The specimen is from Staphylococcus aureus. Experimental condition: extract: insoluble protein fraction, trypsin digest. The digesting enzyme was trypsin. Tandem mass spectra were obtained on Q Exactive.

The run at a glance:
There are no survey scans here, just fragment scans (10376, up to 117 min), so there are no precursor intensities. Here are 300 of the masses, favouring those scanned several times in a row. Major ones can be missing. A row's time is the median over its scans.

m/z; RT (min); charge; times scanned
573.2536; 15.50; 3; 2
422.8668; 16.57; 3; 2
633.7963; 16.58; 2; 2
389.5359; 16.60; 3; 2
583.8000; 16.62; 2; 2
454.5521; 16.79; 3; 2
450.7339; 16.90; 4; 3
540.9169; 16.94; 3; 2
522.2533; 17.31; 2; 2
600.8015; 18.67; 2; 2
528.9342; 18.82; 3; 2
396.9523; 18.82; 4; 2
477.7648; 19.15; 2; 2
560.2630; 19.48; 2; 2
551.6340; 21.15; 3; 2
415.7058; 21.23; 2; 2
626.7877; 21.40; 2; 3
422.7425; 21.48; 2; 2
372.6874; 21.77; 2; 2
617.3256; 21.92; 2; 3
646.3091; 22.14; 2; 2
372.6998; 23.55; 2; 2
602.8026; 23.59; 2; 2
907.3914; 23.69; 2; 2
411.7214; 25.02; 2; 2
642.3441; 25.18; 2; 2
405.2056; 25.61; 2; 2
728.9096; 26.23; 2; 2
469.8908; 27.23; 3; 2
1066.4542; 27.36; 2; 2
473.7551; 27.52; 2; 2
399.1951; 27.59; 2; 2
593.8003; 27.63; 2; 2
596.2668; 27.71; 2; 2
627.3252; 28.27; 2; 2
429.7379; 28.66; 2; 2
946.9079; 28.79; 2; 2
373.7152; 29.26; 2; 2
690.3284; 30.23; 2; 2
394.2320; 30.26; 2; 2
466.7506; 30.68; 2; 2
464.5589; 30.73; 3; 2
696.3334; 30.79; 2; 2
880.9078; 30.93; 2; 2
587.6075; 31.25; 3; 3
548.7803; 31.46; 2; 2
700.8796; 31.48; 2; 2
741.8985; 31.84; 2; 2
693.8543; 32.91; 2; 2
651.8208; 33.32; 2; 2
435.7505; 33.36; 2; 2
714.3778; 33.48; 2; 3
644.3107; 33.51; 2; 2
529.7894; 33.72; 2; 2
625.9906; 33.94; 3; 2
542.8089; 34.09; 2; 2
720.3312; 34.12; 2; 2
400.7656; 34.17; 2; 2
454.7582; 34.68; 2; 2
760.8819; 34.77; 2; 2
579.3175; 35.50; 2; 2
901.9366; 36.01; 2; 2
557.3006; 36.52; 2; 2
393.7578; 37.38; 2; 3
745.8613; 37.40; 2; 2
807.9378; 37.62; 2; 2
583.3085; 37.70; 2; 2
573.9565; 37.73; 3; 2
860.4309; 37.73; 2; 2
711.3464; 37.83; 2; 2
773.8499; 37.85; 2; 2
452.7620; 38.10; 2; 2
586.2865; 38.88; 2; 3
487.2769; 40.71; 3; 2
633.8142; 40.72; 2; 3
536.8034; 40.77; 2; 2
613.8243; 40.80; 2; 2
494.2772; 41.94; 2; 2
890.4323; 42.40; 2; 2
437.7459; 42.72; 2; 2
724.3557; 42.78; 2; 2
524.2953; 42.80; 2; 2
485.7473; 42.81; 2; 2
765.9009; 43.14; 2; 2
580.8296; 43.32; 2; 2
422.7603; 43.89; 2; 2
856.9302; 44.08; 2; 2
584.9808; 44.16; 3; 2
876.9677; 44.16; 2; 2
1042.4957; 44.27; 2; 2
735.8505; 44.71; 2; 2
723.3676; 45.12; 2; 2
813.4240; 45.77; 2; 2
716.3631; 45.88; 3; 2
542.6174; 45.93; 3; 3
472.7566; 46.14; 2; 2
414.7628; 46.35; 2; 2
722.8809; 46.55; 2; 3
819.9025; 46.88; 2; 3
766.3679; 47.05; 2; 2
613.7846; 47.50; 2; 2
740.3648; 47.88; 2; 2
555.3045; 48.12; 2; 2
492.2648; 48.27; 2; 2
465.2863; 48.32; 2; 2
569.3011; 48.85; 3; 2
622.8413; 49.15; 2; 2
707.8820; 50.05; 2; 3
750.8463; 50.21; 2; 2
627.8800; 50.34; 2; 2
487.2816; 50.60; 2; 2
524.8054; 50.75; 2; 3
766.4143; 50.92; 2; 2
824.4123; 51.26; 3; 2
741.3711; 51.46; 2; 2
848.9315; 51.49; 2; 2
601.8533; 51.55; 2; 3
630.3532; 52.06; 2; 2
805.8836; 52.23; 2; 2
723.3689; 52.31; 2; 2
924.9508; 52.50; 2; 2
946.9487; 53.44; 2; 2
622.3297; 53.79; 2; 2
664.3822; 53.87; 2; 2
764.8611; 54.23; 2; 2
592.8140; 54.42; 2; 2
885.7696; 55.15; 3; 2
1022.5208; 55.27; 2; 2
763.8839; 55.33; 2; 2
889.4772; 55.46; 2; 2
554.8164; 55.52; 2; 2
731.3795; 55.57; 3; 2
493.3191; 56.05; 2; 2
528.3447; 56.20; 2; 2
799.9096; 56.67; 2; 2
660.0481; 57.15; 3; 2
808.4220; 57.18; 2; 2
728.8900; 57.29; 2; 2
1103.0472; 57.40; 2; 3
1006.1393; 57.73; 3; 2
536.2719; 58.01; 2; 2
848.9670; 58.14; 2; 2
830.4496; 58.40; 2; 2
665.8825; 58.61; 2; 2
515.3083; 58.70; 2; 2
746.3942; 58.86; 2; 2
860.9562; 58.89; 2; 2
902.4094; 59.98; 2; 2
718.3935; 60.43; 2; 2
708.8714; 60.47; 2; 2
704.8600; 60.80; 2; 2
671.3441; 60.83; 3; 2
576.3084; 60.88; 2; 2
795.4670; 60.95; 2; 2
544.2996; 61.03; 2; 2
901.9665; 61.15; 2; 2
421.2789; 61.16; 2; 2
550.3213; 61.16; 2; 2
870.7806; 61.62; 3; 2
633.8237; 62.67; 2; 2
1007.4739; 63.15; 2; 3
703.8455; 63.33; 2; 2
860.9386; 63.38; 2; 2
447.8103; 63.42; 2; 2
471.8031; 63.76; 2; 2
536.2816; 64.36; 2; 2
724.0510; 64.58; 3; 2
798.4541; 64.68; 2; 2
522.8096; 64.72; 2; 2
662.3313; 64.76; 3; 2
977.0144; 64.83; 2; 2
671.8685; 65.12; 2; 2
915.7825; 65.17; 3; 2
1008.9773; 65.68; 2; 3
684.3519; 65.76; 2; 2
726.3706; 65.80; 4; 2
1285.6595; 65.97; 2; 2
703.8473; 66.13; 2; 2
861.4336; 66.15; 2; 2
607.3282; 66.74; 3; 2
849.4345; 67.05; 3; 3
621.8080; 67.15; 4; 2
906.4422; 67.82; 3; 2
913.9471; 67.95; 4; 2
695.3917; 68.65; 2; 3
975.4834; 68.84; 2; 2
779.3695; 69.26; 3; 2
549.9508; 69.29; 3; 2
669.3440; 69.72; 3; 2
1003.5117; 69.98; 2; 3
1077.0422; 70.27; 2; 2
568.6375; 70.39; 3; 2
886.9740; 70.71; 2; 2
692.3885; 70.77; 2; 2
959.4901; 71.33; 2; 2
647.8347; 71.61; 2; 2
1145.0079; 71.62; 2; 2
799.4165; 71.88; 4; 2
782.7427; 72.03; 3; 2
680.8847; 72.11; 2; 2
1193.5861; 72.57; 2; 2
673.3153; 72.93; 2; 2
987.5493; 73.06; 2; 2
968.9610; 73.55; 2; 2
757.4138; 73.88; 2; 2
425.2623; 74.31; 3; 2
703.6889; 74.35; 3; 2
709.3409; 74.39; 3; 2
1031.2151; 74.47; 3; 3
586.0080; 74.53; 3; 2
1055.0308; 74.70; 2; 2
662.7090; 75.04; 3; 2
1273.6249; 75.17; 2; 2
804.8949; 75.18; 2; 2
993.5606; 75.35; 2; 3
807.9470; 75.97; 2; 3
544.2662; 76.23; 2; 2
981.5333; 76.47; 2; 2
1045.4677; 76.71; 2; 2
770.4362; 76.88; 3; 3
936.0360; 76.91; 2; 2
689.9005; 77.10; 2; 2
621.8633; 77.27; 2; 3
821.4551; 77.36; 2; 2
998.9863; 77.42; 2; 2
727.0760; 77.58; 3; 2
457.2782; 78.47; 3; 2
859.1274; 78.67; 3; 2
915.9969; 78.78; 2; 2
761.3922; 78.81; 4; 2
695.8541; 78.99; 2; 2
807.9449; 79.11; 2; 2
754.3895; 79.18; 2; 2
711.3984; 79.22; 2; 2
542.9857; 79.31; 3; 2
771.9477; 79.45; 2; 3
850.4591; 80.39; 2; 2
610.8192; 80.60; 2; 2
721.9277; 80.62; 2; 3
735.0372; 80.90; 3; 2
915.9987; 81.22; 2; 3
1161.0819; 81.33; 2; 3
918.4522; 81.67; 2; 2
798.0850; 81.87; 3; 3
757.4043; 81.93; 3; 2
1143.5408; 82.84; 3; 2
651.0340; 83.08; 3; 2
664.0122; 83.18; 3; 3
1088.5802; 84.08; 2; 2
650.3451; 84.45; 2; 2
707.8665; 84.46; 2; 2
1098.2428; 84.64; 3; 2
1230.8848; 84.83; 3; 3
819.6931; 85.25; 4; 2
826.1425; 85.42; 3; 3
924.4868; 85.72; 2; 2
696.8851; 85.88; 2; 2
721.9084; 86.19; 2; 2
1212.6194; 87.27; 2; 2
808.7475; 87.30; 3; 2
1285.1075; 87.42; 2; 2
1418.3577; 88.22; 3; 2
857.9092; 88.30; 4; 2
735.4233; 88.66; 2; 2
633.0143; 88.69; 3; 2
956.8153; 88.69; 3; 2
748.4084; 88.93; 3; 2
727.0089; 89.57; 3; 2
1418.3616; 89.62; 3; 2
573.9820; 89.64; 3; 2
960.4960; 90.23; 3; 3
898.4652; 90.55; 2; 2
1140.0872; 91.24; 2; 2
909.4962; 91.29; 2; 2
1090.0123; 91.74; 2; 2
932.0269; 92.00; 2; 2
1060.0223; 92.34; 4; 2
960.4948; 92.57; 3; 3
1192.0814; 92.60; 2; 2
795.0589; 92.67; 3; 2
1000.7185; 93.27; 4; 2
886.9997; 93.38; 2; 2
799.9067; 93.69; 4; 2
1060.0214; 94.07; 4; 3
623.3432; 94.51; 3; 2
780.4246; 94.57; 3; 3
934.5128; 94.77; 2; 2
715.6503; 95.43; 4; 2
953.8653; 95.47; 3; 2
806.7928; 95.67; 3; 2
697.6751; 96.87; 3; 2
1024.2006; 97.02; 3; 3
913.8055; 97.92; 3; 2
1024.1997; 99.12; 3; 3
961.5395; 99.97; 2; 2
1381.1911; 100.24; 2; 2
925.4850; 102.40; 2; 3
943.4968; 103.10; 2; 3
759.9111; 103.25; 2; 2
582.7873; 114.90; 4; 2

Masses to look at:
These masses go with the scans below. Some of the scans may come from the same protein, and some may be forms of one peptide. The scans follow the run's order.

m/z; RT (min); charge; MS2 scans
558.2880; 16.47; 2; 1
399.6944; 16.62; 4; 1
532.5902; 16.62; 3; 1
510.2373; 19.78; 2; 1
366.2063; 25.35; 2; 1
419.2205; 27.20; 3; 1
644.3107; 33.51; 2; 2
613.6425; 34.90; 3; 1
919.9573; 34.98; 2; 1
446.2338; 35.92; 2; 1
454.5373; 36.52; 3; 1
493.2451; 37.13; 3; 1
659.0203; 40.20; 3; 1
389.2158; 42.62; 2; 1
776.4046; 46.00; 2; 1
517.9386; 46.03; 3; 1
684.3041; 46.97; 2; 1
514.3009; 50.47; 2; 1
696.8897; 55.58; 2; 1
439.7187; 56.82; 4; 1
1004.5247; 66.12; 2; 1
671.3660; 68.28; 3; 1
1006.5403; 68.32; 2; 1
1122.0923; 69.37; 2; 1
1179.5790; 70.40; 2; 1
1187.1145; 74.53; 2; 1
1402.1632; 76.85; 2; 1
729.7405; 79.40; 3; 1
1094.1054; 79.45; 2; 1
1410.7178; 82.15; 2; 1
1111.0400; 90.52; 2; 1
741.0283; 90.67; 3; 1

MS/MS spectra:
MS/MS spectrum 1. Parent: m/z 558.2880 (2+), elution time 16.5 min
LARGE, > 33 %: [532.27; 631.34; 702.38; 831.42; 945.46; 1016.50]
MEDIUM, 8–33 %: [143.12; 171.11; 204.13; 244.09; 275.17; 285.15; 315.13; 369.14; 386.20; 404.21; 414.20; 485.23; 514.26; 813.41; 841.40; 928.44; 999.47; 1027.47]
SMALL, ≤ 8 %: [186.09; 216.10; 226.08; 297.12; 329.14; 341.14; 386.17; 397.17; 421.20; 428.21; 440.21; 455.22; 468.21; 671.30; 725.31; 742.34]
Candidate: VANEAVQEAGK
Confidence: confident
Close rivals: none
Protein: Pyruvate carboxylase (pycA, A0A0H3JRU9)
Fragment ions: 143.12 -> a2, 171.11 -> b2, 186.09 -> int. AN, 204.13 -> y2, 216.10 -> int. NE-CO, 226.08 -> int. NE-H2O, 244.09 -> int. NE, 275.17 -> y3, 285.15 -> b3, 297.12 -> int. ANE-H2O, 315.13 -> int. ANE, 329.14 -> int. QEA, 386.17 -> int. ANEA, 386.20 -> y4-H2O, 397.17 -> b4-NH3, 404.21 -> y4, 414.20 -> b4, 428.21 -> int. EAVQ, 468.21 -> b5-NH3, 485.23 -> b5, 514.26 -> y5-H2O, 532.27 -> y5, 631.34 -> y6, 702.38 -> y7, 813.41 -> y8-H2O, 831.42 -> y8, 841.40 -> b8, 928.44 -> y9-NH3, 945.46 -> y9, 999.47 -> y10-NH3, 1016.50 -> y10

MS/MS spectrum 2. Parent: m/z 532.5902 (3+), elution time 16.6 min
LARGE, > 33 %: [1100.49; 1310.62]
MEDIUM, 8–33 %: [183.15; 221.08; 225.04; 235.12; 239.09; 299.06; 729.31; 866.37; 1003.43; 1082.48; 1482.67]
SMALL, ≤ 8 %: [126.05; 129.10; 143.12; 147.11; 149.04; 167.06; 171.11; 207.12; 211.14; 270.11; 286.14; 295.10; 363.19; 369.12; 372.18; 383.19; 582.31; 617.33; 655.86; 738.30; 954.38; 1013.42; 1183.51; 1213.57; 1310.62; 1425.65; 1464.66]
Candidate: LGDPIPHHHNDSEK
Confidence: confident
Close rivals: none
Protein: PTS system MurNAc-GlcNAc-specific EIIBC component (SAV0192, Q99X29)
Fragment ions: 129.10 -> y1-H2O, 143.12 -> a2, 147.11 -> y1, 171.11 -> b2, 183.15 -> int. PI-CO, 207.12 -> int. PH-CO, 211.14 -> int. PI, 235.12 -> int. PH, 270.11 -> int. GDP, 286.14 -> b3, 363.19 -> y3, 372.18 -> int. PHH, 383.19 -> b4, 582.31 -> int. PIPHH, 729.31 -> y6, 738.30 -> int. PHHHND, 866.37 -> y7, 1003.43 -> y8, 1082.48 -> y9-H2O, 1100.49 -> y9, 1213.57 -> y10, 1310.62 -> y11, 1425.65 -> y12, 1464.66 -> y13-H2O, 1482.67 -> y13

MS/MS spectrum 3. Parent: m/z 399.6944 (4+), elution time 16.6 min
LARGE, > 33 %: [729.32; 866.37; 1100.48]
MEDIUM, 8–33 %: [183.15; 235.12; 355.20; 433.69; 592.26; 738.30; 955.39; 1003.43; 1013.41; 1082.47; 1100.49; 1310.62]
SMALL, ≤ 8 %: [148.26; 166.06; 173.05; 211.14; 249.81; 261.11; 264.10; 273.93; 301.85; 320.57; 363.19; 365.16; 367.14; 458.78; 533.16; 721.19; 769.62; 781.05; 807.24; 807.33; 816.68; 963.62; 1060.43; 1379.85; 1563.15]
Same neutral mass as scan 2, at another charge and at about the same time. The peaks in common include that scan's y3, y6, y7, y8, y9 and y11.
Candidate: LGDPIPHHHNDSEK
Confidence: confident
Close rivals: none
Protein: PTS system MurNAc-GlcNAc-specific EIIBC component (SAV0192, Q99X29)
Fragment ions: 173.05 -> int. GD, 183.15 -> int. PI-CO, 211.14 -> int. PI, 235.12 -> int. PH, 363.19 -> y3, 365.16 -> y6++, 367.14 -> int. HND, 433.69 -> y7++, 592.26 -> y5, 729.32 -> y6, 738.30 -> int. PHHHND, 866.37 -> y7, 1003.43 -> y8, 1082.47 -> y9-H2O, 1100.48 -> y9, 1310.62 -> y11

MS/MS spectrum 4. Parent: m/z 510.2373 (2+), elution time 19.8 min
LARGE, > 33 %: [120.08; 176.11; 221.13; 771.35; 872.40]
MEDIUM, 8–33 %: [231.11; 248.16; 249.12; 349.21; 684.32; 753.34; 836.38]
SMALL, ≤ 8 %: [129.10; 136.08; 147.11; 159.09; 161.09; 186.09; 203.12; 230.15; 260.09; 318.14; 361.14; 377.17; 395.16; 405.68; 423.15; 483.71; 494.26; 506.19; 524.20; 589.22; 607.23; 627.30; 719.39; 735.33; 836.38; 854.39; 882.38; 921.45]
Candidate: FTSGDYTTK
Confidence: confident
Close rivals: none
Protein: Pyruvate carboxylase (pycA, A0A0H3JRU9)
Fragment ions: 120.08 -> immonium F, 129.10 -> y1-H2O, 136.08 -> immonium Y, 147.11 -> y1, 221.13 -> a2, 230.15 -> y2-H2O, 231.11 -> b2-H2O, 248.16 -> y2, 249.12 -> b2, 260.09 -> int. SGD, 318.14 -> b3-H2O, 349.21 -> y3, 361.14 -> int. TSGD, 377.17 -> y7-H2O++, 423.15 -> int. SGDY, 494.26 -> y4-H2O, 627.30 -> y5, 684.32 -> y6, 753.34 -> y7-H2O, 771.35 -> y7, 854.39 -> y8-H2O, 872.40 -> y8

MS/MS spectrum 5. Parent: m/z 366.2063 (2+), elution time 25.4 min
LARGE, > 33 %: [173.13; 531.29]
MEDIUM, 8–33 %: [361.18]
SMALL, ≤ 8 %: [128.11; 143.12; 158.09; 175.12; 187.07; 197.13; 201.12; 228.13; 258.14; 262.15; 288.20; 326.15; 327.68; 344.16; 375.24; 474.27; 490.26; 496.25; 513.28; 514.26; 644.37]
Candidate: SLGLGER
Confidence: confident
Close rivals: none
Protein: Pyruvate carboxylase (pycA, A0A0H3JRU9)
Fragment ions: 158.09 -> y1-NH3, 173.13 -> a2, 175.12 -> y1, 187.07 -> int. GE, 201.12 -> b2, 228.13 -> int. GLG, 258.14 -> b3, 344.16 -> y3-NH3, 361.18 -> y3, 474.27 -> y4, 513.28 -> y5-H2O, 514.26 -> y5-NH3, 531.29 -> y5, 644.37 -> y6

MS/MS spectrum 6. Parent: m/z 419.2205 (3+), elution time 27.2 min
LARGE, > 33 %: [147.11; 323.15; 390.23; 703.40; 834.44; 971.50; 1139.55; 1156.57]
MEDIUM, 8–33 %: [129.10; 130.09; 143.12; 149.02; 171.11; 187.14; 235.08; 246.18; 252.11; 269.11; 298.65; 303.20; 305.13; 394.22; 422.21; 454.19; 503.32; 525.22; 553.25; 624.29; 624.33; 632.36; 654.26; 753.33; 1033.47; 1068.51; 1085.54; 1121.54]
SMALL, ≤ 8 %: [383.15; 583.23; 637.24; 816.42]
Candidate: VANHMAELSGVK
Confidence: confident
Close rivals: none
Protein: PTS system MurNAc-GlcNAc-specific EIIBC component (SAV0192, Q99X29)
Fragment ions: 129.10 -> y1-H2O, 130.09 -> y1-NH3, 143.12 -> a2, 147.11 -> y1, 171.11 -> b2, 246.18 -> y2, 252.11 -> int. NH, 269.11 -> int. HM, 303.20 -> y3, 323.15 -> int. ANH, 383.15 -> int. NHM, 390.23 -> y4, 394.22 -> a4, 422.21 -> b4, 454.19 -> int. ANHM, 503.32 -> y5, 553.25 -> b5, 624.29 -> b6, 632.36 -> y6, 703.40 -> y7, 753.33 -> b7, 816.42 -> y8-H2O, 834.44 -> y8, 971.50 -> y9, 1068.51 -> y10-NH3, 1085.54 -> y10, 1139.55 -> y11-NH3, 1156.57 -> y11

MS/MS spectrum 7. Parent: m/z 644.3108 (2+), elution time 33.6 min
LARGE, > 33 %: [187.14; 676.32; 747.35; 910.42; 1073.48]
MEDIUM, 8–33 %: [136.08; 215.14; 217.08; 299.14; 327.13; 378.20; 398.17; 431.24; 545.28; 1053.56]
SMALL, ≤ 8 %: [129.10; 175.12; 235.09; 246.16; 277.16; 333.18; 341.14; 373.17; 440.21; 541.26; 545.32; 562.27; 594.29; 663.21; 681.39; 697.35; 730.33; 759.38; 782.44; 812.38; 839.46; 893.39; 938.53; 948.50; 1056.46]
Candidate: TIYYAMNGQAR
Confidence: confident
Close rivals: none
Protein: Pyruvate carboxylase (pycA, A0A0H3JRU9)
Fragment ions: 136.08 -> immonium Y, 175.12 -> y1, 187.14 -> a2, 215.14 -> b2, 246.16 -> y2, 277.16 -> int. IY, 299.14 -> int. YY-CO, 327.13 -> int. YY, 378.20 -> b3, 398.17 -> int. YYA, 431.24 -> y4, 440.21 -> int. IYY, 541.26 -> b4, 545.28 -> y5, 594.29 -> b5-H2O, 676.32 -> y6, 730.33 -> y7-NH3, 747.35 -> y7, 893.39 -> y8-NH3, 910.42 -> y8, 1056.46 -> y9-NH3, 1073.48 -> y9

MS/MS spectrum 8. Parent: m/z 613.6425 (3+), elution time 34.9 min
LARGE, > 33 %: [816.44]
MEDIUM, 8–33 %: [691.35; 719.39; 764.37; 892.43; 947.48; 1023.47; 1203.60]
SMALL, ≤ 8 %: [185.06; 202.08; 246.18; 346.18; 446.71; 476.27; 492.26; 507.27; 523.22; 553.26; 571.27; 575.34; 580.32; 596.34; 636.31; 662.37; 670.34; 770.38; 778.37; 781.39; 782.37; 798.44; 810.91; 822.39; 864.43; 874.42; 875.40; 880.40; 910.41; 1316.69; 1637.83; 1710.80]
Candidate: SNPSHIGAQMPGSVTEVK
Confidence: confident
Close rivals: none
Protein: Pyruvate carboxylase (pycA, A0A0H3JRU9)
Fragment ions: 185.06 -> b2-NH3, 202.08 -> b2, 246.18 -> y2, 446.71 -> b9++, 476.27 -> y4, 492.26 -> int. PSHIG, 523.22 -> b5, 571.27 -> int. PGSVTE, 575.34 -> y5, 636.31 -> b6, 662.37 -> y6, 719.39 -> y7, 764.37 -> b8, 798.44 -> y8-H2O, 810.91 -> y16-NH3++, 816.44 -> y8, 864.43 -> a9, 874.42 -> b9-H2O, 875.40 -> b9-NH3, 892.43 -> b9, 947.48 -> y9, 1023.47 -> b10, 1203.60 -> y12, 1316.69 -> y13, 1637.83 -> y16

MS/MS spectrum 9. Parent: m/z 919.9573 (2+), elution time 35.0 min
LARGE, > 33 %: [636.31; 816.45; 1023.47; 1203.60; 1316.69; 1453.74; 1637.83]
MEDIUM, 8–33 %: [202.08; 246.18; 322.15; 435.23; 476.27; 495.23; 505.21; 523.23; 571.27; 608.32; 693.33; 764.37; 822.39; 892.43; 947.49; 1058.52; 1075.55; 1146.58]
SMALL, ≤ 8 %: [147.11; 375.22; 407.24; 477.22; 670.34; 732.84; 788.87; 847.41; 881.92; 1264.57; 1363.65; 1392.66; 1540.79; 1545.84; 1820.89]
Same neutral mass as scan 8, at another charge and at about the same time. Recurring here: that scan's b10, y2, y4, y8, y9, y12, y13 and y16.
Candidate: SNPSHIGAQMPGSVTEVK
Confidence: confident
Close rivals: none
Protein: Pyruvate carboxylase (pycA, A0A0H3JRU9)
Fragment ions: 147.11 -> y1, 202.08 -> b2, 246.18 -> y2, 322.15 -> int. PSH, 375.22 -> y3, 435.23 -> int. PSHI, 476.27 -> y4, 495.23 -> a5, 505.21 -> b5-H2O, 523.23 -> b5, 571.27 -> int. PGSVTE, 608.32 -> a6, 636.31 -> b6, 693.33 -> b7, 732.84 -> b15++, 764.37 -> b8, 816.45 -> y8, 892.43 -> b9, 947.49 -> y9, 1023.47 -> b10, 1058.52 -> y10-NH3, 1075.55 -> y10, 1146.58 -> y11, 1203.60 -> y12, 1264.57 -> b13, 1316.69 -> y13, 1363.65 -> b14, 1453.74 -> y14, 1540.79 -> y15, 1637.83 -> y16

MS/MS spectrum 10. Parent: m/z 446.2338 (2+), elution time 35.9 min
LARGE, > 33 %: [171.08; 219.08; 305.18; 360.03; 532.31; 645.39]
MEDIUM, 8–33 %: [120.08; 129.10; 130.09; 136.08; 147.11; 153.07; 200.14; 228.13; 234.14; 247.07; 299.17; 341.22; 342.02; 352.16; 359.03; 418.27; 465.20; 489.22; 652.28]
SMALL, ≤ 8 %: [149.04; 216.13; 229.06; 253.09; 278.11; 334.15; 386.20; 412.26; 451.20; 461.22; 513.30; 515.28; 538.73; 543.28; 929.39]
Candidate: DMINIASK
Confidence: confident
Close rivals: none
Protein: Pyruvate carboxylase (pycA, A0A0H3JRU9)
Fragment ions: 129.10 -> y1-H2O, 130.09 -> y1-NH3, 147.11 -> y1, 200.14 -> int. IN-CO, 216.13 -> y2-H2O, 219.08 -> a2, 228.13 -> int. IN, 229.06 -> b2-H2O, 234.14 -> y2, 247.07 -> b2, 299.17 -> int. NIA, 305.18 -> y3, 341.22 -> int. INI, 386.20 -> int. NIAS, 412.26 -> int. INIA, 418.27 -> y4, 515.28 -> y5-NH3, 532.31 -> y5, 645.39 -> y6

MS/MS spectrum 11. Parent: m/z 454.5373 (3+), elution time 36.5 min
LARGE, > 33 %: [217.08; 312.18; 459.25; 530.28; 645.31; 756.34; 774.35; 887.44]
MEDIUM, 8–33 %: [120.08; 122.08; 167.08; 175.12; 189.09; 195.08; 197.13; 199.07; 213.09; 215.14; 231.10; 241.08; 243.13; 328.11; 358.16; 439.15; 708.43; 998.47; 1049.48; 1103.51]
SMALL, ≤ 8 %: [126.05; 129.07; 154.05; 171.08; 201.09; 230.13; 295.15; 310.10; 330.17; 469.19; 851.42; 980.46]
Candidate: EESELEDAFHR
Confidence: confident
Close rivals: none
Protein: Pyruvate carboxylase (pycA, A0A0H3JRU9)
Fragment ions: 120.08 -> immonium F, 175.12 -> y1, 189.09 -> int. ES-CO, 199.07 -> int. ES-H2O, 215.14 -> int. EL-CO, 217.08 -> int. ES, 230.13 -> y3++, 231.10 -> a2, 241.08 -> b2-H2O, 243.13 -> int. EL, 295.15 -> y2-NH3, 312.18 -> y2, 328.11 -> b3-H2O, 330.17 -> int. SEL, 358.16 -> int. LED, 459.25 -> y3, 530.28 -> y4, 645.31 -> y5, 756.34 -> y6-H2O, 774.35 -> y6, 887.44 -> y7, 998.47 -> y8-H2O, 1103.51 -> y9

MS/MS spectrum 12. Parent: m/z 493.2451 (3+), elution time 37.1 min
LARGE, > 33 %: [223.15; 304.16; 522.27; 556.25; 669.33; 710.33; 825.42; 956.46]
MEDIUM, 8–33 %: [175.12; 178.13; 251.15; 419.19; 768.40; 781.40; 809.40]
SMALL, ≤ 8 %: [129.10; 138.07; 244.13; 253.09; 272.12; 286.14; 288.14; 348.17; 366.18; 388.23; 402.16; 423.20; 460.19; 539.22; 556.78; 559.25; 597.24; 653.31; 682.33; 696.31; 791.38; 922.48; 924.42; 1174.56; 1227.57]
Candidate: HIDGVMGVIHDER
Confidence: confident
Close rivals: none
Protein: PTS system MurNAc-GlcNAc-specific EIIBC component (SAV0192, Q99X29)
Fragment ions: 175.12 -> y1, 223.15 -> a2, 251.15 -> b2, 253.09 -> int. HD, 272.12 -> int. DGV, 286.14 -> int. IDG, 288.14 -> int. GVM, 304.16 -> y2, 348.17 -> b3-H2O, 366.18 -> b3, 402.16 -> y3-NH3, 419.19 -> y3, 423.20 -> b4, 522.27 -> b5, 539.22 -> y4-NH3, 556.25 -> y4, 556.78 -> y10++, 653.31 -> b6, 669.33 -> y5, 682.33 -> a7, 710.33 -> b7, 768.40 -> y6, 781.40 -> a8, 791.38 -> b8-H2O, 809.40 -> b8, 825.42 -> y7, 922.48 -> b9, 956.46 -> y8, 1174.56 -> b11, 1227.57 -> y11

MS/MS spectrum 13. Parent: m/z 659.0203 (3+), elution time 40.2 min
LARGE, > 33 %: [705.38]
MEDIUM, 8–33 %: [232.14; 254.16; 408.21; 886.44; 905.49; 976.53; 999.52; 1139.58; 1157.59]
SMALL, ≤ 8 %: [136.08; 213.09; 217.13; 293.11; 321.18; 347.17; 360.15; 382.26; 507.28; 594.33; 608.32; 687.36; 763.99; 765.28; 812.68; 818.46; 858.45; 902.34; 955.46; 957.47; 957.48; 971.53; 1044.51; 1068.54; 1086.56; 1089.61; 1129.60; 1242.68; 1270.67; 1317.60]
Candidate: RPKPDYELASIPTVSSSK
Confidence: confident
Close rivals: none
Protein: Pyruvate carboxylase (pycA, A0A0H3JRU9)
Fragment ions: 136.08 -> immonium Y, 213.09 -> int. PD, 254.16 -> b2, 293.11 -> int. YE, 321.18 -> y3, 382.26 -> b3, 408.21 -> y4, 507.28 -> y5, 594.33 -> b5, 608.32 -> y6, 687.36 -> y7-H2O, 705.38 -> y7, 818.46 -> y8, 858.45 -> a7, 886.44 -> b7, 905.49 -> y9, 971.53 -> a8, 976.53 -> y10, 999.52 -> b8, 1089.61 -> y11, 1129.60 -> a10, 1139.58 -> b10-H2O, 1157.59 -> b10, 1242.68 -> a11, 1270.67 -> b11

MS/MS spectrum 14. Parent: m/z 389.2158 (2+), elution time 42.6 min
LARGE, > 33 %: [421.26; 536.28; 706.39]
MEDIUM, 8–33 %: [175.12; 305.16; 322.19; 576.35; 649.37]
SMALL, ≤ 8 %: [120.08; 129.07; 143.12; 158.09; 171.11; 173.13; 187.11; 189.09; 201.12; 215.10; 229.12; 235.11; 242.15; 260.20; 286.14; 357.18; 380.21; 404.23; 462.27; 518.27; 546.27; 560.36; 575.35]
Candidate: AGIDVFR
Confidence: confident
Close rivals: none
Protein: Pyruvate carboxylase (pycA, A0A0H3JRU9)
Fragment ions: 120.08 -> immonium F, 129.07 -> b2, 143.12 -> int. GI-CO, 158.09 -> y1-NH3, 171.11 -> int. GI, 175.12 -> y1, 187.11 -> int. DV-CO, 201.12 -> int. ID-CO, 215.10 -> int. DV, 229.12 -> int. ID, 242.15 -> b3, 286.14 -> int. GID, 305.16 -> y2-NH3, 322.19 -> y2, 357.18 -> b4, 380.21 -> precursor-H2O++, 404.23 -> y3-NH3, 421.26 -> y3, 518.27 -> y4-H2O, 536.28 -> y4, 649.37 -> y5, 706.39 -> y6

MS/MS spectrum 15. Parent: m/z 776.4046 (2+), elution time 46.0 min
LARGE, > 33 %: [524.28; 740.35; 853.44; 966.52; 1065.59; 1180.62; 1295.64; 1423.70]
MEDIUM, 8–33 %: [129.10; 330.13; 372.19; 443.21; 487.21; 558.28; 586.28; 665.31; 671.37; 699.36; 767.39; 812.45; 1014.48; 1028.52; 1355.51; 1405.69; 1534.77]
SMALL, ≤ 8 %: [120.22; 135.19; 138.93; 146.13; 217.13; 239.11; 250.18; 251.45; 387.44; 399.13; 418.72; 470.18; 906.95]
Candidate: KQDDVLLTDTTFR
Confidence: confident
Close rivals: none
Protein: Pyruvate carboxylase (pycA, A0A0H3JRU9)
Fragment ions: 330.13 -> int. DDV, 372.19 -> b3, 443.21 -> int. DDVL, 470.18 -> b4-NH3, 487.21 -> b4, 524.28 -> y4, 558.28 -> a5, 586.28 -> b5, 671.37 -> a6, 699.36 -> b6, 740.35 -> y6, 767.39 -> precursor-H2O++, 812.45 -> b7, 853.44 -> y7, 966.52 -> y8, 1028.52 -> b9, 1065.59 -> y9, 1180.62 -> y10, 1295.64 -> y11, 1405.69 -> y12-H2O, 1423.70 -> y12

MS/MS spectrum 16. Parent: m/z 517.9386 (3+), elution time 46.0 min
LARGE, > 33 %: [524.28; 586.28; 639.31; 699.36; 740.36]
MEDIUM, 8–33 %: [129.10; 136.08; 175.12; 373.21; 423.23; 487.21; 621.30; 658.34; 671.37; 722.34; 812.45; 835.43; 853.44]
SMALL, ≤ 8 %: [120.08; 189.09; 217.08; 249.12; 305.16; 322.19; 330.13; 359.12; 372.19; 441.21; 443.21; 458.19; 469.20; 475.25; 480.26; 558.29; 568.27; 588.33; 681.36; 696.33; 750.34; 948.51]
The same neutral mass as scan 15, at another charge and at about the same time. Shared peaks include scan 15's b3, b4, b5, b6, b7, y4, y6 and y7.
Candidate: KQDDVLLTDTTFR
Confidence: confident
Close rivals: none
Protein: Pyruvate carboxylase (pycA, A0A0H3JRU9)
Fragment ions: 120.08 -> b2-H2O++, 175.12 -> y1, 189.09 -> int. TD-CO, 217.08 -> int. TD, 249.12 -> int. TF, 305.16 -> y2-NH3, 322.19 -> y2, 330.13 -> int. DDV, 359.12 -> int. QDD, 372.19 -> b3, 423.23 -> y3, 443.21 -> int. DDVL, 458.19 -> int. QDDV, 469.20 -> b4-H2O, 475.25 -> y8-NH3++, 487.21 -> b4, 524.28 -> y4, 558.29 -> a5, 568.27 -> b5-H2O, 586.28 -> b5, 621.30 -> y5-H2O, 639.31 -> y5, 671.37 -> a6, 681.36 -> b6-H2O, 699.36 -> b6, 722.34 -> y6-H2O, 740.36 -> y6, 812.45 -> b7, 835.43 -> y7-H2O, 853.44 -> y7, 948.51 -> y8-H2O

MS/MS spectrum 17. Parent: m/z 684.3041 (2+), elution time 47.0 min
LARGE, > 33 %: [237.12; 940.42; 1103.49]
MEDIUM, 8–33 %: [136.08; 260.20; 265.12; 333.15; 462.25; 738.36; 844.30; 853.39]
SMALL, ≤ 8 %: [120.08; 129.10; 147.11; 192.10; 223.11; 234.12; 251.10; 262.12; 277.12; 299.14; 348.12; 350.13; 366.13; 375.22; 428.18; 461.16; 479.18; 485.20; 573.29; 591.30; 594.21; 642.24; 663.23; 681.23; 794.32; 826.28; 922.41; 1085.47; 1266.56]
Candidate: TYYSDFESDIK
Confidence: confident
Close rivals: none
Protein: Pyruvate carboxylase (pycA, A0A0H3JRU9)
Fragment ions: 120.08 -> immonium F, 129.10 -> y1-H2O, 136.08 -> immonium Y, 147.11 -> y1, 223.11 -> int. YS-CO, 237.12 -> a2, 251.10 -> int. YS, 260.20 -> y2, 265.12 -> b2, 277.12 -> int. FE, 348.12 -> int. YSD-H2O, 350.13 -> int. SDF, 366.13 -> int. YSD, 375.22 -> y3, 428.18 -> b3, 462.25 -> y4, 479.18 -> int. SDFE, 573.29 -> y5-H2O, 591.30 -> y5, 738.36 -> y6, 853.39 -> y7, 922.41 -> y8-H2O, 940.42 -> y8, 1085.47 -> y9-H2O, 1103.49 -> y9, 1266.56 -> y10

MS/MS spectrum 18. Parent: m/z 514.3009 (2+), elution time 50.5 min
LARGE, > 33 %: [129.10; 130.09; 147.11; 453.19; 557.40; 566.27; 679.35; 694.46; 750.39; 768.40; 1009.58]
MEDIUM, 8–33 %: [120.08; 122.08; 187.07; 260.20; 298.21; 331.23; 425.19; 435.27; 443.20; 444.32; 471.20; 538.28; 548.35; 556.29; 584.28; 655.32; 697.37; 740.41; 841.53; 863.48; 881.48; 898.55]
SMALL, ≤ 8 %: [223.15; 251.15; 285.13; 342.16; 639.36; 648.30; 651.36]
Candidate: EGFHILAIK
Confidence: confident
Close rivals: none
Protein: Pyruvate carboxylase (pycA, A0A0H3JRU9)
Fragment ions: 120.08 -> immonium F, 129.10 -> y1-H2O, 130.09 -> y1-NH3, 147.11 -> y1, 187.07 -> b2, 223.15 -> int. HI-CO, 251.15 -> int. HI, 260.20 -> y2, 285.13 -> int. FH, 298.21 -> int. ILA, 331.23 -> y3, 342.16 -> int. GFH, 435.27 -> int. HILA, 443.20 -> a4, 444.32 -> y4, 453.19 -> b4-H2O, 471.20 -> b4, 556.29 -> a5, 557.40 -> y5, 566.27 -> b5-H2O, 584.28 -> b5, 679.35 -> b6-H2O, 694.46 -> y6, 697.37 -> b6, 740.41 -> a7, 750.39 -> b7-H2O, 768.40 -> b7, 841.53 -> y7, 863.48 -> b8-H2O, 881.48 -> b8, 898.55 -> y8

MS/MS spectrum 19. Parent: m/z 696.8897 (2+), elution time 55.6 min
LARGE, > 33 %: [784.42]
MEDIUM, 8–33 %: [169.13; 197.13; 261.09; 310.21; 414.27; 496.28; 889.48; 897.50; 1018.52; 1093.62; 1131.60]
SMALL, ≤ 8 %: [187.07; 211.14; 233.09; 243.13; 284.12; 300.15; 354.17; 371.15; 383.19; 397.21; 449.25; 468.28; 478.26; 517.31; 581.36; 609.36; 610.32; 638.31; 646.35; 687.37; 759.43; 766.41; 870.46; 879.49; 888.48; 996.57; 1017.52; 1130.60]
Candidate: ADLPVIPGTDGPIK
Confidence: confident
Close rivals: none
Protein: Pyruvate carboxylase (pycA, A0A0H3JRU9)
Fragment ions: 169.13 -> int. PV-CO, 187.07 -> b2, 197.13 -> int. PV, 211.14 -> int. LP, 300.15 -> b3, 310.21 -> int. LPV, 371.15 -> int. PGTD, 383.19 -> int. DGPI, 397.21 -> b4, 414.27 -> y4, 449.25 -> y9++, 468.28 -> a5, 478.26 -> b5-H2O, 496.28 -> b5, 581.36 -> a6, 609.36 -> b6, 687.37 -> y7, 766.41 -> y8-H2O, 784.42 -> y8, 879.49 -> y9-H2O, 897.50 -> y9, 996.57 -> y10, 1018.52 -> b11-H2O, 1093.62 -> y11
Further peaks fit a co-eluting peptide: MELEEIETQLR, 2+, precursor 695.85. Ions: 261.09 -> b2, 517.31 -> y4, 646.35 -> y5, 759.43 -> y6, 888.48 -> y7, 1017.52 -> y8, 1130.60 -> y9

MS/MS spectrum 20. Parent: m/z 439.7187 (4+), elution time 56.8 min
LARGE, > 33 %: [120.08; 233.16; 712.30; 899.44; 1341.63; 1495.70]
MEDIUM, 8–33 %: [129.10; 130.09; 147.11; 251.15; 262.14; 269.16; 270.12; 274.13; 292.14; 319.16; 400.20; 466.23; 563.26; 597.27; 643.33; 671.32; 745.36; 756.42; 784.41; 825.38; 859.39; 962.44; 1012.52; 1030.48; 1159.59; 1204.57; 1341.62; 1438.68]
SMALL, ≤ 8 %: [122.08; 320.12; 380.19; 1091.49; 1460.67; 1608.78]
Candidate: FIGPHLEHLDMFGDK
Confidence: confident
Close rivals: none
Protein: Pyruvate carboxylase (pycA, A0A0H3JRU9)
Fragment ions: 120.08 -> immonium F, 129.10 -> y1-H2O, 130.09 -> y1-NH3, 147.11 -> y1, 233.16 -> a2, 251.15 -> int. HL, 262.14 -> y2, 292.14 -> int. GPH, 319.16 -> y3, 320.12 -> int. FGD, 380.19 -> int. HLE, 466.23 -> y4, 597.27 -> y5, 712.30 -> y6, 825.38 -> y7, 962.44 -> y8, 1091.49 -> y9, 1159.59 -> b10, 1204.57 -> y10, 1341.62 -> y11, 1438.68 -> y12, 1495.70 -> y13, 1608.78 -> y14

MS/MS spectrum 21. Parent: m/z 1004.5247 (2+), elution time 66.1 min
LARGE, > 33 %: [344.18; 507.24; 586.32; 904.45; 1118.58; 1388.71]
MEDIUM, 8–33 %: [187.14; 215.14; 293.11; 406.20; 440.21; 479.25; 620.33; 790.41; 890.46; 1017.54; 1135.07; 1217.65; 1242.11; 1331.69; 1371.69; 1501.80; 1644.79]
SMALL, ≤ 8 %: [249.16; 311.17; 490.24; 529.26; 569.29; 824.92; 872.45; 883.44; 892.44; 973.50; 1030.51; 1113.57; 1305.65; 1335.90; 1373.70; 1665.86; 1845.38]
Candidate: TLEYIGNVTINGFPNVEK
Confidence: confident
Close rivals: none
Protein: Pyruvate carboxylase (pycA, A0A0H3JRU9)
Fragment ions: 187.14 -> a2, 215.14 -> b2, 293.11 -> int. EY, 311.17 -> int. PNV, 344.18 -> b3, 406.20 -> int. LEY, 440.21 -> int. PNVE, 479.25 -> a4, 507.24 -> b4, 569.29 -> y5-NH3, 586.32 -> y5, 620.33 -> b5, 790.41 -> y7, 872.45 -> b8-H2O, 890.46 -> b8, 904.45 -> y8, 973.50 -> b9-H2O, 1017.54 -> y9, 1118.58 -> y10, 1217.65 -> y11, 1331.69 -> y12, 1371.69 -> y13-NH3, 1388.71 -> y13, 1501.80 -> y14

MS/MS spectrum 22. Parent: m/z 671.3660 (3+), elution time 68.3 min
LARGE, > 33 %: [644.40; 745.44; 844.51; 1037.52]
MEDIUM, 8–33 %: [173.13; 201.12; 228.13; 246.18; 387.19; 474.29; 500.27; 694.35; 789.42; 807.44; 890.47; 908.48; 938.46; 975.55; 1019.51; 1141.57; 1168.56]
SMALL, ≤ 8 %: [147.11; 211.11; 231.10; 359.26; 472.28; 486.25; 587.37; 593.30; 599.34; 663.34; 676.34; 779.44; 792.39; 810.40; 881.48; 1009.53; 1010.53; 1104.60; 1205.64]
Candidate: VQVEHTITEMVTGIDIVK
Confidence: probable
Close rivals: none
Protein: Pyruvate carboxylase (pycA, A0A0H3JRU9)
Fragment ions: 147.11 -> y1, 173.13 -> int. VT-CO, 201.12 -> int. VT, 211.11 -> b2-NH3, 228.13 -> b2, 231.10 -> int. TE, 246.18 -> y2, 359.26 -> y3, 387.19 -> int. TGID, 474.29 -> y4, 587.37 -> y5, 593.30 -> b5, 644.40 -> y6, 676.34 -> b6-H2O, 694.35 -> b6, 745.44 -> y7, 779.44 -> a7, 789.42 -> b7-H2O, 807.44 -> b7, 844.51 -> y8, 890.47 -> b8-H2O, 908.48 -> b8, 975.55 -> y9, 1009.53 -> a9, 1010.53 -> a9 iso1, 1019.51 -> b9-H2O, 1037.52 -> b9, 1104.60 -> y10, 1168.56 -> b10, 1205.64 -> y11

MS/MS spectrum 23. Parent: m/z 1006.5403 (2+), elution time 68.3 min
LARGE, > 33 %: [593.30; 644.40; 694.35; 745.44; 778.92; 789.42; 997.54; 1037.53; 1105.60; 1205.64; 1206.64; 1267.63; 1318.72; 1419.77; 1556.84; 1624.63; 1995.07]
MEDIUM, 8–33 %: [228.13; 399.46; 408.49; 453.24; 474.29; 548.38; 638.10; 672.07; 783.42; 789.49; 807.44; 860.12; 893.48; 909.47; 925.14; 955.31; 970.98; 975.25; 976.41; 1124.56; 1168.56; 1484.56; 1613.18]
The same neutral mass as scan 22, in a different charge state and at about the same time. Shared peaks include scan 22's b6, b7, b9, b10, y4, y6, y7 and y11.
Candidate: VQVEHTITEMVTGIDIVK
Confidence: confident
Close rivals: none
Protein: Pyruvate carboxylase (pycA, A0A0H3JRU9)
Fragment ions: 228.13 -> b2, 453.24 -> int. HTIT, 474.29 -> y4, 593.30 -> b5, 644.40 -> y6, 694.35 -> b6, 745.44 -> y7, 778.92 -> y14++, 789.42 -> b7-H2O, 807.44 -> b7, 997.54 -> precursor-H2O++, 1037.53 -> b9, 1168.56 -> b10, 1205.64 -> y11, 1267.63 -> b11, 1318.72 -> y12, 1419.77 -> y13, 1556.84 -> y14

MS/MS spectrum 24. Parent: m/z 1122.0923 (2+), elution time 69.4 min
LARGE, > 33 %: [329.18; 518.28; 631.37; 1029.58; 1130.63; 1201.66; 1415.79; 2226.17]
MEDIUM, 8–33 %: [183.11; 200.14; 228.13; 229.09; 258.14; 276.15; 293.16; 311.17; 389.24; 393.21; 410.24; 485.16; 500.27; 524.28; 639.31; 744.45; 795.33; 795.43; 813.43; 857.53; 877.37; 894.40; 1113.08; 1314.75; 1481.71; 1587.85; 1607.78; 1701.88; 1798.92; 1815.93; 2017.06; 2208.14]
Candidate: QVTVNNGDTIATGDLLIEIEK
Confidence: confident
Close rivals: none
Protein: Pyruvate carboxylase (pycA, A0A0H3JRU9)
Fragment ions: 200.14 -> a2, 228.13 -> b2, 229.09 -> int. NN, 258.14 -> y2-H2O, 276.15 -> y2, 311.17 -> b3-H2O, 329.18 -> b3, 389.24 -> y3, 410.24 -> b4-H2O, 500.27 -> y4-H2O, 518.28 -> y4, 524.28 -> b5-H2O, 631.37 -> y5, 639.31 -> b6-NH3, 744.45 -> y6, 857.53 -> y7, 1029.58 -> y9, 1113.08 -> precursor-H2O++, 1130.63 -> y10, 1201.66 -> y11, 1314.75 -> y12, 1415.79 -> y13, 1481.71 -> b15-H2O, 1587.85 -> y15, 1701.88 -> y16, 1798.92 -> y17-NH3, 1815.93 -> y17

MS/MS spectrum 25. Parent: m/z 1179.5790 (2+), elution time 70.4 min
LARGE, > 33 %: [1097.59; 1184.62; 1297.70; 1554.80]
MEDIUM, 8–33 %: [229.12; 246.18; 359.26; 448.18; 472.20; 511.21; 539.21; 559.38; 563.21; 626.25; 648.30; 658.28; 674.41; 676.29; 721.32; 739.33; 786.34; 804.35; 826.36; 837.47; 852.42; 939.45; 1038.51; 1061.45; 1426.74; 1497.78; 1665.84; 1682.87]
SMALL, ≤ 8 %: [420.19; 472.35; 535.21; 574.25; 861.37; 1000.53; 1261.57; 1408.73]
Candidate: LDAGDGFQGAEISPYYDSLLVK
Confidence: confident
Close rivals: none
Protein: Pyruvate carboxylase (pycA, A0A0H3JRU9)
Fragment ions: 229.12 -> b2, 246.18 -> y2, 359.26 -> y3, 448.18 -> int. DGFQ, 472.20 -> b5, 472.35 -> y4, 511.21 -> b6-H2O, 539.21 -> int. PYYD, 559.38 -> y5, 626.25 -> int. PYYDS, 648.30 -> a7, 658.28 -> b7-H2O, 674.41 -> y6, 676.29 -> b7, 739.33 -> int. PYYDSL, 786.34 -> b8-H2O, 804.35 -> b8, 837.47 -> y7, 861.37 -> b9, 1000.53 -> y8, 1061.45 -> b11, 1097.59 -> y9, 1184.62 -> y10, 1261.57 -> b13, 1297.70 -> y11, 1408.73 -> y12-H2O, 1426.74 -> y12, 1497.78 -> y13, 1554.80 -> y14, 1665.84 -> y15-NH3, 1682.87 -> y15

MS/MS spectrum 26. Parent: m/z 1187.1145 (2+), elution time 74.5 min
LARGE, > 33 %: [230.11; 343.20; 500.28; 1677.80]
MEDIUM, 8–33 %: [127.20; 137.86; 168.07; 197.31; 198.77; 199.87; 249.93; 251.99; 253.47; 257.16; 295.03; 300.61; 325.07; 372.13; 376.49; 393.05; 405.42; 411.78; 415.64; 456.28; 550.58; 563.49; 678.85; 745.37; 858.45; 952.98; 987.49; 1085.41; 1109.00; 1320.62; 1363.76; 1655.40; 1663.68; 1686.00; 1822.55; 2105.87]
Candidate: TQILVAAGADLFGEEINMPQQK
Confidence: probable
Close rivals: none
Protein: Pyruvate carboxylase (pycA, A0A0H3JRU9)
Fragment ions: 230.11 -> b2, 257.16 -> y2-H2O, 343.20 -> b3, 456.28 -> b4, 500.28 -> y4, 745.37 -> y6, 858.45 -> y7, 987.49 -> y8, 1320.62 -> y11

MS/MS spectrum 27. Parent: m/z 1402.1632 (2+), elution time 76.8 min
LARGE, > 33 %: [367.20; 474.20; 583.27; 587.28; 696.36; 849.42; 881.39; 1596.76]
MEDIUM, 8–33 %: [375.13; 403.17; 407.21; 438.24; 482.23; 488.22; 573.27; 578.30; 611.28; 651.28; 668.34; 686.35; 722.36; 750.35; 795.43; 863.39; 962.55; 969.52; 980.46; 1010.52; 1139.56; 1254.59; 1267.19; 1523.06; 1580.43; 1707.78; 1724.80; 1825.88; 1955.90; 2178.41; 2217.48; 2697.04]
Candidate: VVGDMALYMVQNDLDEQSVITDGYK
Confidence: confident
Close rivals: none
Protein: Pyruvate carboxylase (pycA, A0A0H3JRU9)
Fragment ions: 367.20 -> y3, 375.13 -> int. GDMA, 403.17 -> int. VGDM, 482.23 -> y4, 573.27 -> b6, 583.27 -> y5, 668.34 -> b7-H2O, 686.35 -> b7, 696.36 -> y6, 795.43 -> y7, 849.42 -> b8, 980.46 -> b9, 1010.52 -> y9, 1139.56 -> y10, 1254.59 -> y11, 1596.76 -> y14, 1707.78 -> y15-NH3, 1724.80 -> y15

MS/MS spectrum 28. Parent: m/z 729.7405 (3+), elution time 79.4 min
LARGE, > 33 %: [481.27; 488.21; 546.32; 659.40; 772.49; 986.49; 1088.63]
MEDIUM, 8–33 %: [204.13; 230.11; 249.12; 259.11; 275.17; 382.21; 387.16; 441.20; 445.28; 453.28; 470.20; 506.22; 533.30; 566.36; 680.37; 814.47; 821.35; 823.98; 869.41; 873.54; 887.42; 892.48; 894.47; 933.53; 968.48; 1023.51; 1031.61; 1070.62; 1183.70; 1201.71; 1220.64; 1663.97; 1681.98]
Candidate: EFGATPGLGGVIGGTTLLTGIAGK
Confidence: confident
Close rivals: none
Protein: PTS system MurNAc-GlcNAc-specific EIIBC component (SAV0192, Q99X29)
Fragment ions: 204.13 -> y2, 230.11 -> int. GAT, 249.12 -> a2, 259.11 -> b2-H2O, 275.17 -> y3, 382.21 -> int. PGLGG, 387.16 -> b4-H2O, 445.28 -> y5, 481.27 -> int. PGLGGV, 488.21 -> b5-H2O, 506.22 -> b5, 546.32 -> y6, 659.40 -> y7, 772.49 -> y8, 869.41 -> b10-H2O, 873.54 -> y9, 887.42 -> b10, 968.48 -> b11-H2O, 986.49 -> b11, 1031.61 -> y11, 1070.62 -> y12-H2O, 1088.63 -> y12, 1183.70 -> y13-H2O, 1201.71 -> y13, 1663.97 -> y19-H2O, 1681.98 -> y19

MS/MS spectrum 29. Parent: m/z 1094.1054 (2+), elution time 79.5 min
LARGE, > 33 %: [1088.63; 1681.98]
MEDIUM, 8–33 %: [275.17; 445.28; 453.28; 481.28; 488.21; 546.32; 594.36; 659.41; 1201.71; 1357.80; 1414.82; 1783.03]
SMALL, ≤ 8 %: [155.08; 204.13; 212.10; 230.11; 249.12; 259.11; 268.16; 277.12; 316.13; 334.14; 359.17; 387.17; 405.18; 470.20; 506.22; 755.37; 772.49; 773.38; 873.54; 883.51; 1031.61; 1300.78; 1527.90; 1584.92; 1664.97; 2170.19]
Same neutral mass as scan 28, in a different charge state and at about the same time. Shared peaks include that scan's y6, y7, y8, y9, y11, y12, y13 and y19.
Candidate: EFGATPGLGGVIGGTTLLTGIAGK
Confidence: confident
Close rivals: none
Protein: PTS system MurNAc-GlcNAc-specific EIIBC component (SAV0192, Q99X29)
Fragment ions: 155.08 -> int. PG, 204.13 -> y2, 212.10 -> int. GAT-H2O, 230.11 -> int. GAT, 249.12 -> a2, 259.11 -> b2-H2O, 268.16 -> int. PGL, 275.17 -> y3, 277.12 -> b2, 316.13 -> b3-H2O, 334.14 -> b3, 387.17 -> b4-H2O, 405.18 -> b4, 445.28 -> y5, 481.28 -> int. PGLGGV, 488.21 -> b5-H2O, 506.22 -> b5, 546.32 -> y6, 659.41 -> y7, 755.37 -> b8-H2O, 772.49 -> y8, 773.38 -> b8, 873.54 -> y9, 1031.61 -> y11, 1088.63 -> y12, 1201.71 -> y13, 1300.78 -> y14, 1357.80 -> y15, 1414.82 -> y16, 1527.90 -> y17, 1584.92 -> y18, 1664.97 -> y19-NH3, 1681.98 -> y19, 1783.03 -> y20

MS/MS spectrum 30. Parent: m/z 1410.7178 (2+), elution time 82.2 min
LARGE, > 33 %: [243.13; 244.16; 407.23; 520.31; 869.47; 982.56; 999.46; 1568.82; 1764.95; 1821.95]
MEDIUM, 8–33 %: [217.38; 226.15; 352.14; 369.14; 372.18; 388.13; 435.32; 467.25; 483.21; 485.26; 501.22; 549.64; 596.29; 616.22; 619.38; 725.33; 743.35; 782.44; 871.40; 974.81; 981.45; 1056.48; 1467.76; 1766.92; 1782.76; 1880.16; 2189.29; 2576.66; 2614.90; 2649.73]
Candidate: ELLEEEQQGPVTEQDIISYVLYPK
Confidence: confident
Close rivals: none
Protein: Pyruvate carboxylase (pycA, A0A0H3JRU9)
Fragment ions: 226.15 -> y2-H2O, 243.13 -> b2, 244.16 -> y2, 372.18 -> int. LEE, 388.13 -> int. EEE, 407.23 -> y3, 467.25 -> b4-H2O, 485.26 -> b4, 501.22 -> int. LEEE, 520.31 -> y4, 596.29 -> b5-H2O, 619.38 -> y5, 725.33 -> b6-H2O, 743.35 -> b6, 782.44 -> y6, 869.47 -> y7, 871.40 -> b7, 981.45 -> b8-H2O, 982.56 -> y8, 999.46 -> b8, 1056.48 -> b9, 1467.76 -> y12, 1568.82 -> y13, 1764.95 -> y15, 1821.95 -> y16

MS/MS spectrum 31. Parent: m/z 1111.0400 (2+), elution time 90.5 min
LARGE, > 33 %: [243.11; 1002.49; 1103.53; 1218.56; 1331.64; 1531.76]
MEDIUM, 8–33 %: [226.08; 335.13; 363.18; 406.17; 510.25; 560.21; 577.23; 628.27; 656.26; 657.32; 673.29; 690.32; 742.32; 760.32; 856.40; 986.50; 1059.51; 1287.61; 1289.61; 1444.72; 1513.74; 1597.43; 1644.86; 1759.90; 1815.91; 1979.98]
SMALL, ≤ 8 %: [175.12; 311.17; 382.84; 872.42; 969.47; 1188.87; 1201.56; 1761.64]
Candidate: NQYGNLSLLDTPTFFFGMR
Confidence: confident
Close rivals: none
Protein: Pyruvate carboxylase (pycA, A0A0H3JRU9)
Fragment ions: 175.12 -> y1, 226.08 -> b2-NH3, 243.11 -> b2, 335.13 -> int. YGN, 363.18 -> y3, 406.17 -> b3, 510.25 -> y4, 560.21 -> b5-NH3, 577.23 -> b5, 657.32 -> y5, 673.29 -> b6-NH3, 690.32 -> b6, 760.32 -> b7-NH3, 872.42 -> b8-H2O, 986.50 -> b9-NH3, 1002.49 -> y8, 1103.53 -> y9, 1218.56 -> y10, 1331.64 -> y11, 1444.72 -> y12, 1513.74 -> y13-H2O, 1531.76 -> y13, 1644.86 -> y14, 1815.91 -> y16

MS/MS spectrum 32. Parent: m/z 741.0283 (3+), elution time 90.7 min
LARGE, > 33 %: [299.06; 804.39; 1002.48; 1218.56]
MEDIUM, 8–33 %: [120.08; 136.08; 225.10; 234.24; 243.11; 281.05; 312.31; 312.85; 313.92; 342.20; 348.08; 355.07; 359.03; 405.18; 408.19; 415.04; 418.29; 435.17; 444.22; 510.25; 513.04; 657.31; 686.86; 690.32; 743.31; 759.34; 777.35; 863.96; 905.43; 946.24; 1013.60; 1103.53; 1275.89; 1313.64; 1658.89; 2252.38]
Same neutral mass as scan 31, at another charge and at about the same time. The peaks in common include scan 31's b2, b6, y4, y5, y8, y9 and y10.
Candidate: NQYGNLSLLDTPTFFFGMR
Confidence: confident
Close rivals: none
Protein: Pyruvate carboxylase (pycA, A0A0H3JRU9)
Fragment ions: 120.08 -> immonium F, 136.08 -> immonium Y, 225.10 -> b2-H2O, 243.11 -> b2, 342.20 -> int. LLD, 444.22 -> y7-H2O++, 510.25 -> y4, 657.31 -> y5, 690.32 -> b6, 759.34 -> b7-H2O, 777.35 -> b7, 804.39 -> y6, 905.43 -> y7, 1002.48 -> y8, 1103.53 -> y9, 1218.56 -> y10, 1313.64 -> y11-H2O

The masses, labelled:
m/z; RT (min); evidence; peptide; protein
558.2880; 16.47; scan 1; VANEAVQEAGK; pycA
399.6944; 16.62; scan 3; LGDPIPHHHNDSEK; SAV0192
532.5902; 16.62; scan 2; LGDPIPHHHNDSEK; SAV0192
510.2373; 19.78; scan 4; FTSGDYTTK; pycA
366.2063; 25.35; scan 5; SLGLGER; pycA
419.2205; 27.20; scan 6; VANHMAELSGVK; SAV0192
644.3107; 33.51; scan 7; TIYYAMNGQAR; pycA
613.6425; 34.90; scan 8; SNPSHIGAQMPGSVTEVK; pycA
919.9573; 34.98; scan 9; SNPSHIGAQMPGSVTEVK; pycA
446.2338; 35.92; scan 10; DMINIASK; pycA
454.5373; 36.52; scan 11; EESELEDAFHR; pycA
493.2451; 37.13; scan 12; HIDGVMGVIHDER; SAV0192
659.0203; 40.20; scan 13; RPKPDYELASIPTVSSSK; pycA
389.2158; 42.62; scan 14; AGIDVFR; pycA
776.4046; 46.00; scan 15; KQDDVLLTDTTFR; pycA
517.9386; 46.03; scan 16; KQDDVLLTDTTFR; pycA
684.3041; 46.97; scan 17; TYYSDFESDIK; pycA
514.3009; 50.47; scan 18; EGFHILAIK; pycA
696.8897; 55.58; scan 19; ADLPVIPGTDGPIK; pycA
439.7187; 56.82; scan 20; FIGPHLEHLDMFGDK; pycA
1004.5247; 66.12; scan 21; TLEYIGNVTINGFPNVEK; pycA
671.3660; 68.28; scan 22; VQVEHTITEMVTGIDIVK; pycA
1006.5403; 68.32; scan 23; VQVEHTITEMVTGIDIVK; pycA
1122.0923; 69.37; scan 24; QVTVNNGDTIATGDLLIEIEK; pycA
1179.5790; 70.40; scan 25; LDAGDGFQGAEISPYYDSLLVK; pycA
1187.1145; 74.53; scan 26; TQILVAAGADLFGEEINMPQQK; pycA
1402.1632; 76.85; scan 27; VVGDMALYMVQNDLDEQSVITDGYK; pycA
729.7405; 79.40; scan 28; EFGATPGLGGVIGGTTLLTGIAGK; SAV0192
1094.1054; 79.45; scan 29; EFGATPGLGGVIGGTTLLTGIAGK; SAV0192
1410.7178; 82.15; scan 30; ELLEEEQQGPVTEQDIISYVLYPK; pycA
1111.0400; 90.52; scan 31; NQYGNLSLLDTPTFFFGMR; pycA
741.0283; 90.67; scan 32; NQYGNLSLLDTPTFFFGMR; pycA

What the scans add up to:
- Scans 1, 4, 5, 7, 8, 9, 10, 11, 13, 14, 15, 16, 17, 18, 19, 20, 21, 22, 23, 24, 25, 26, 27, 30, 31 and 32: 22 peptides of Pyruvate carboxylase (pycA, A0A0H3JRU9). These scans cover residues 105-119, 129-142, 176-186, 295-334, 376-397, 440-448, 469-504, 529-541, 556-563, 639-645, 658-668, 704-712, 813-823, 848-854, 881-905, 960-983, 993-1011, 1043-1053, 1075-1092 and 1127-1147 of its 1150 residues.
- Scans 2, 3, 6, 12, 28 and 29: 4 peptides of PTS system MurNAc-GlcNAc-specific EIIBC component (SAV0192, Q99X29). These scans cover residues 48-60, 73-98 and 199-222 of its 484 residues.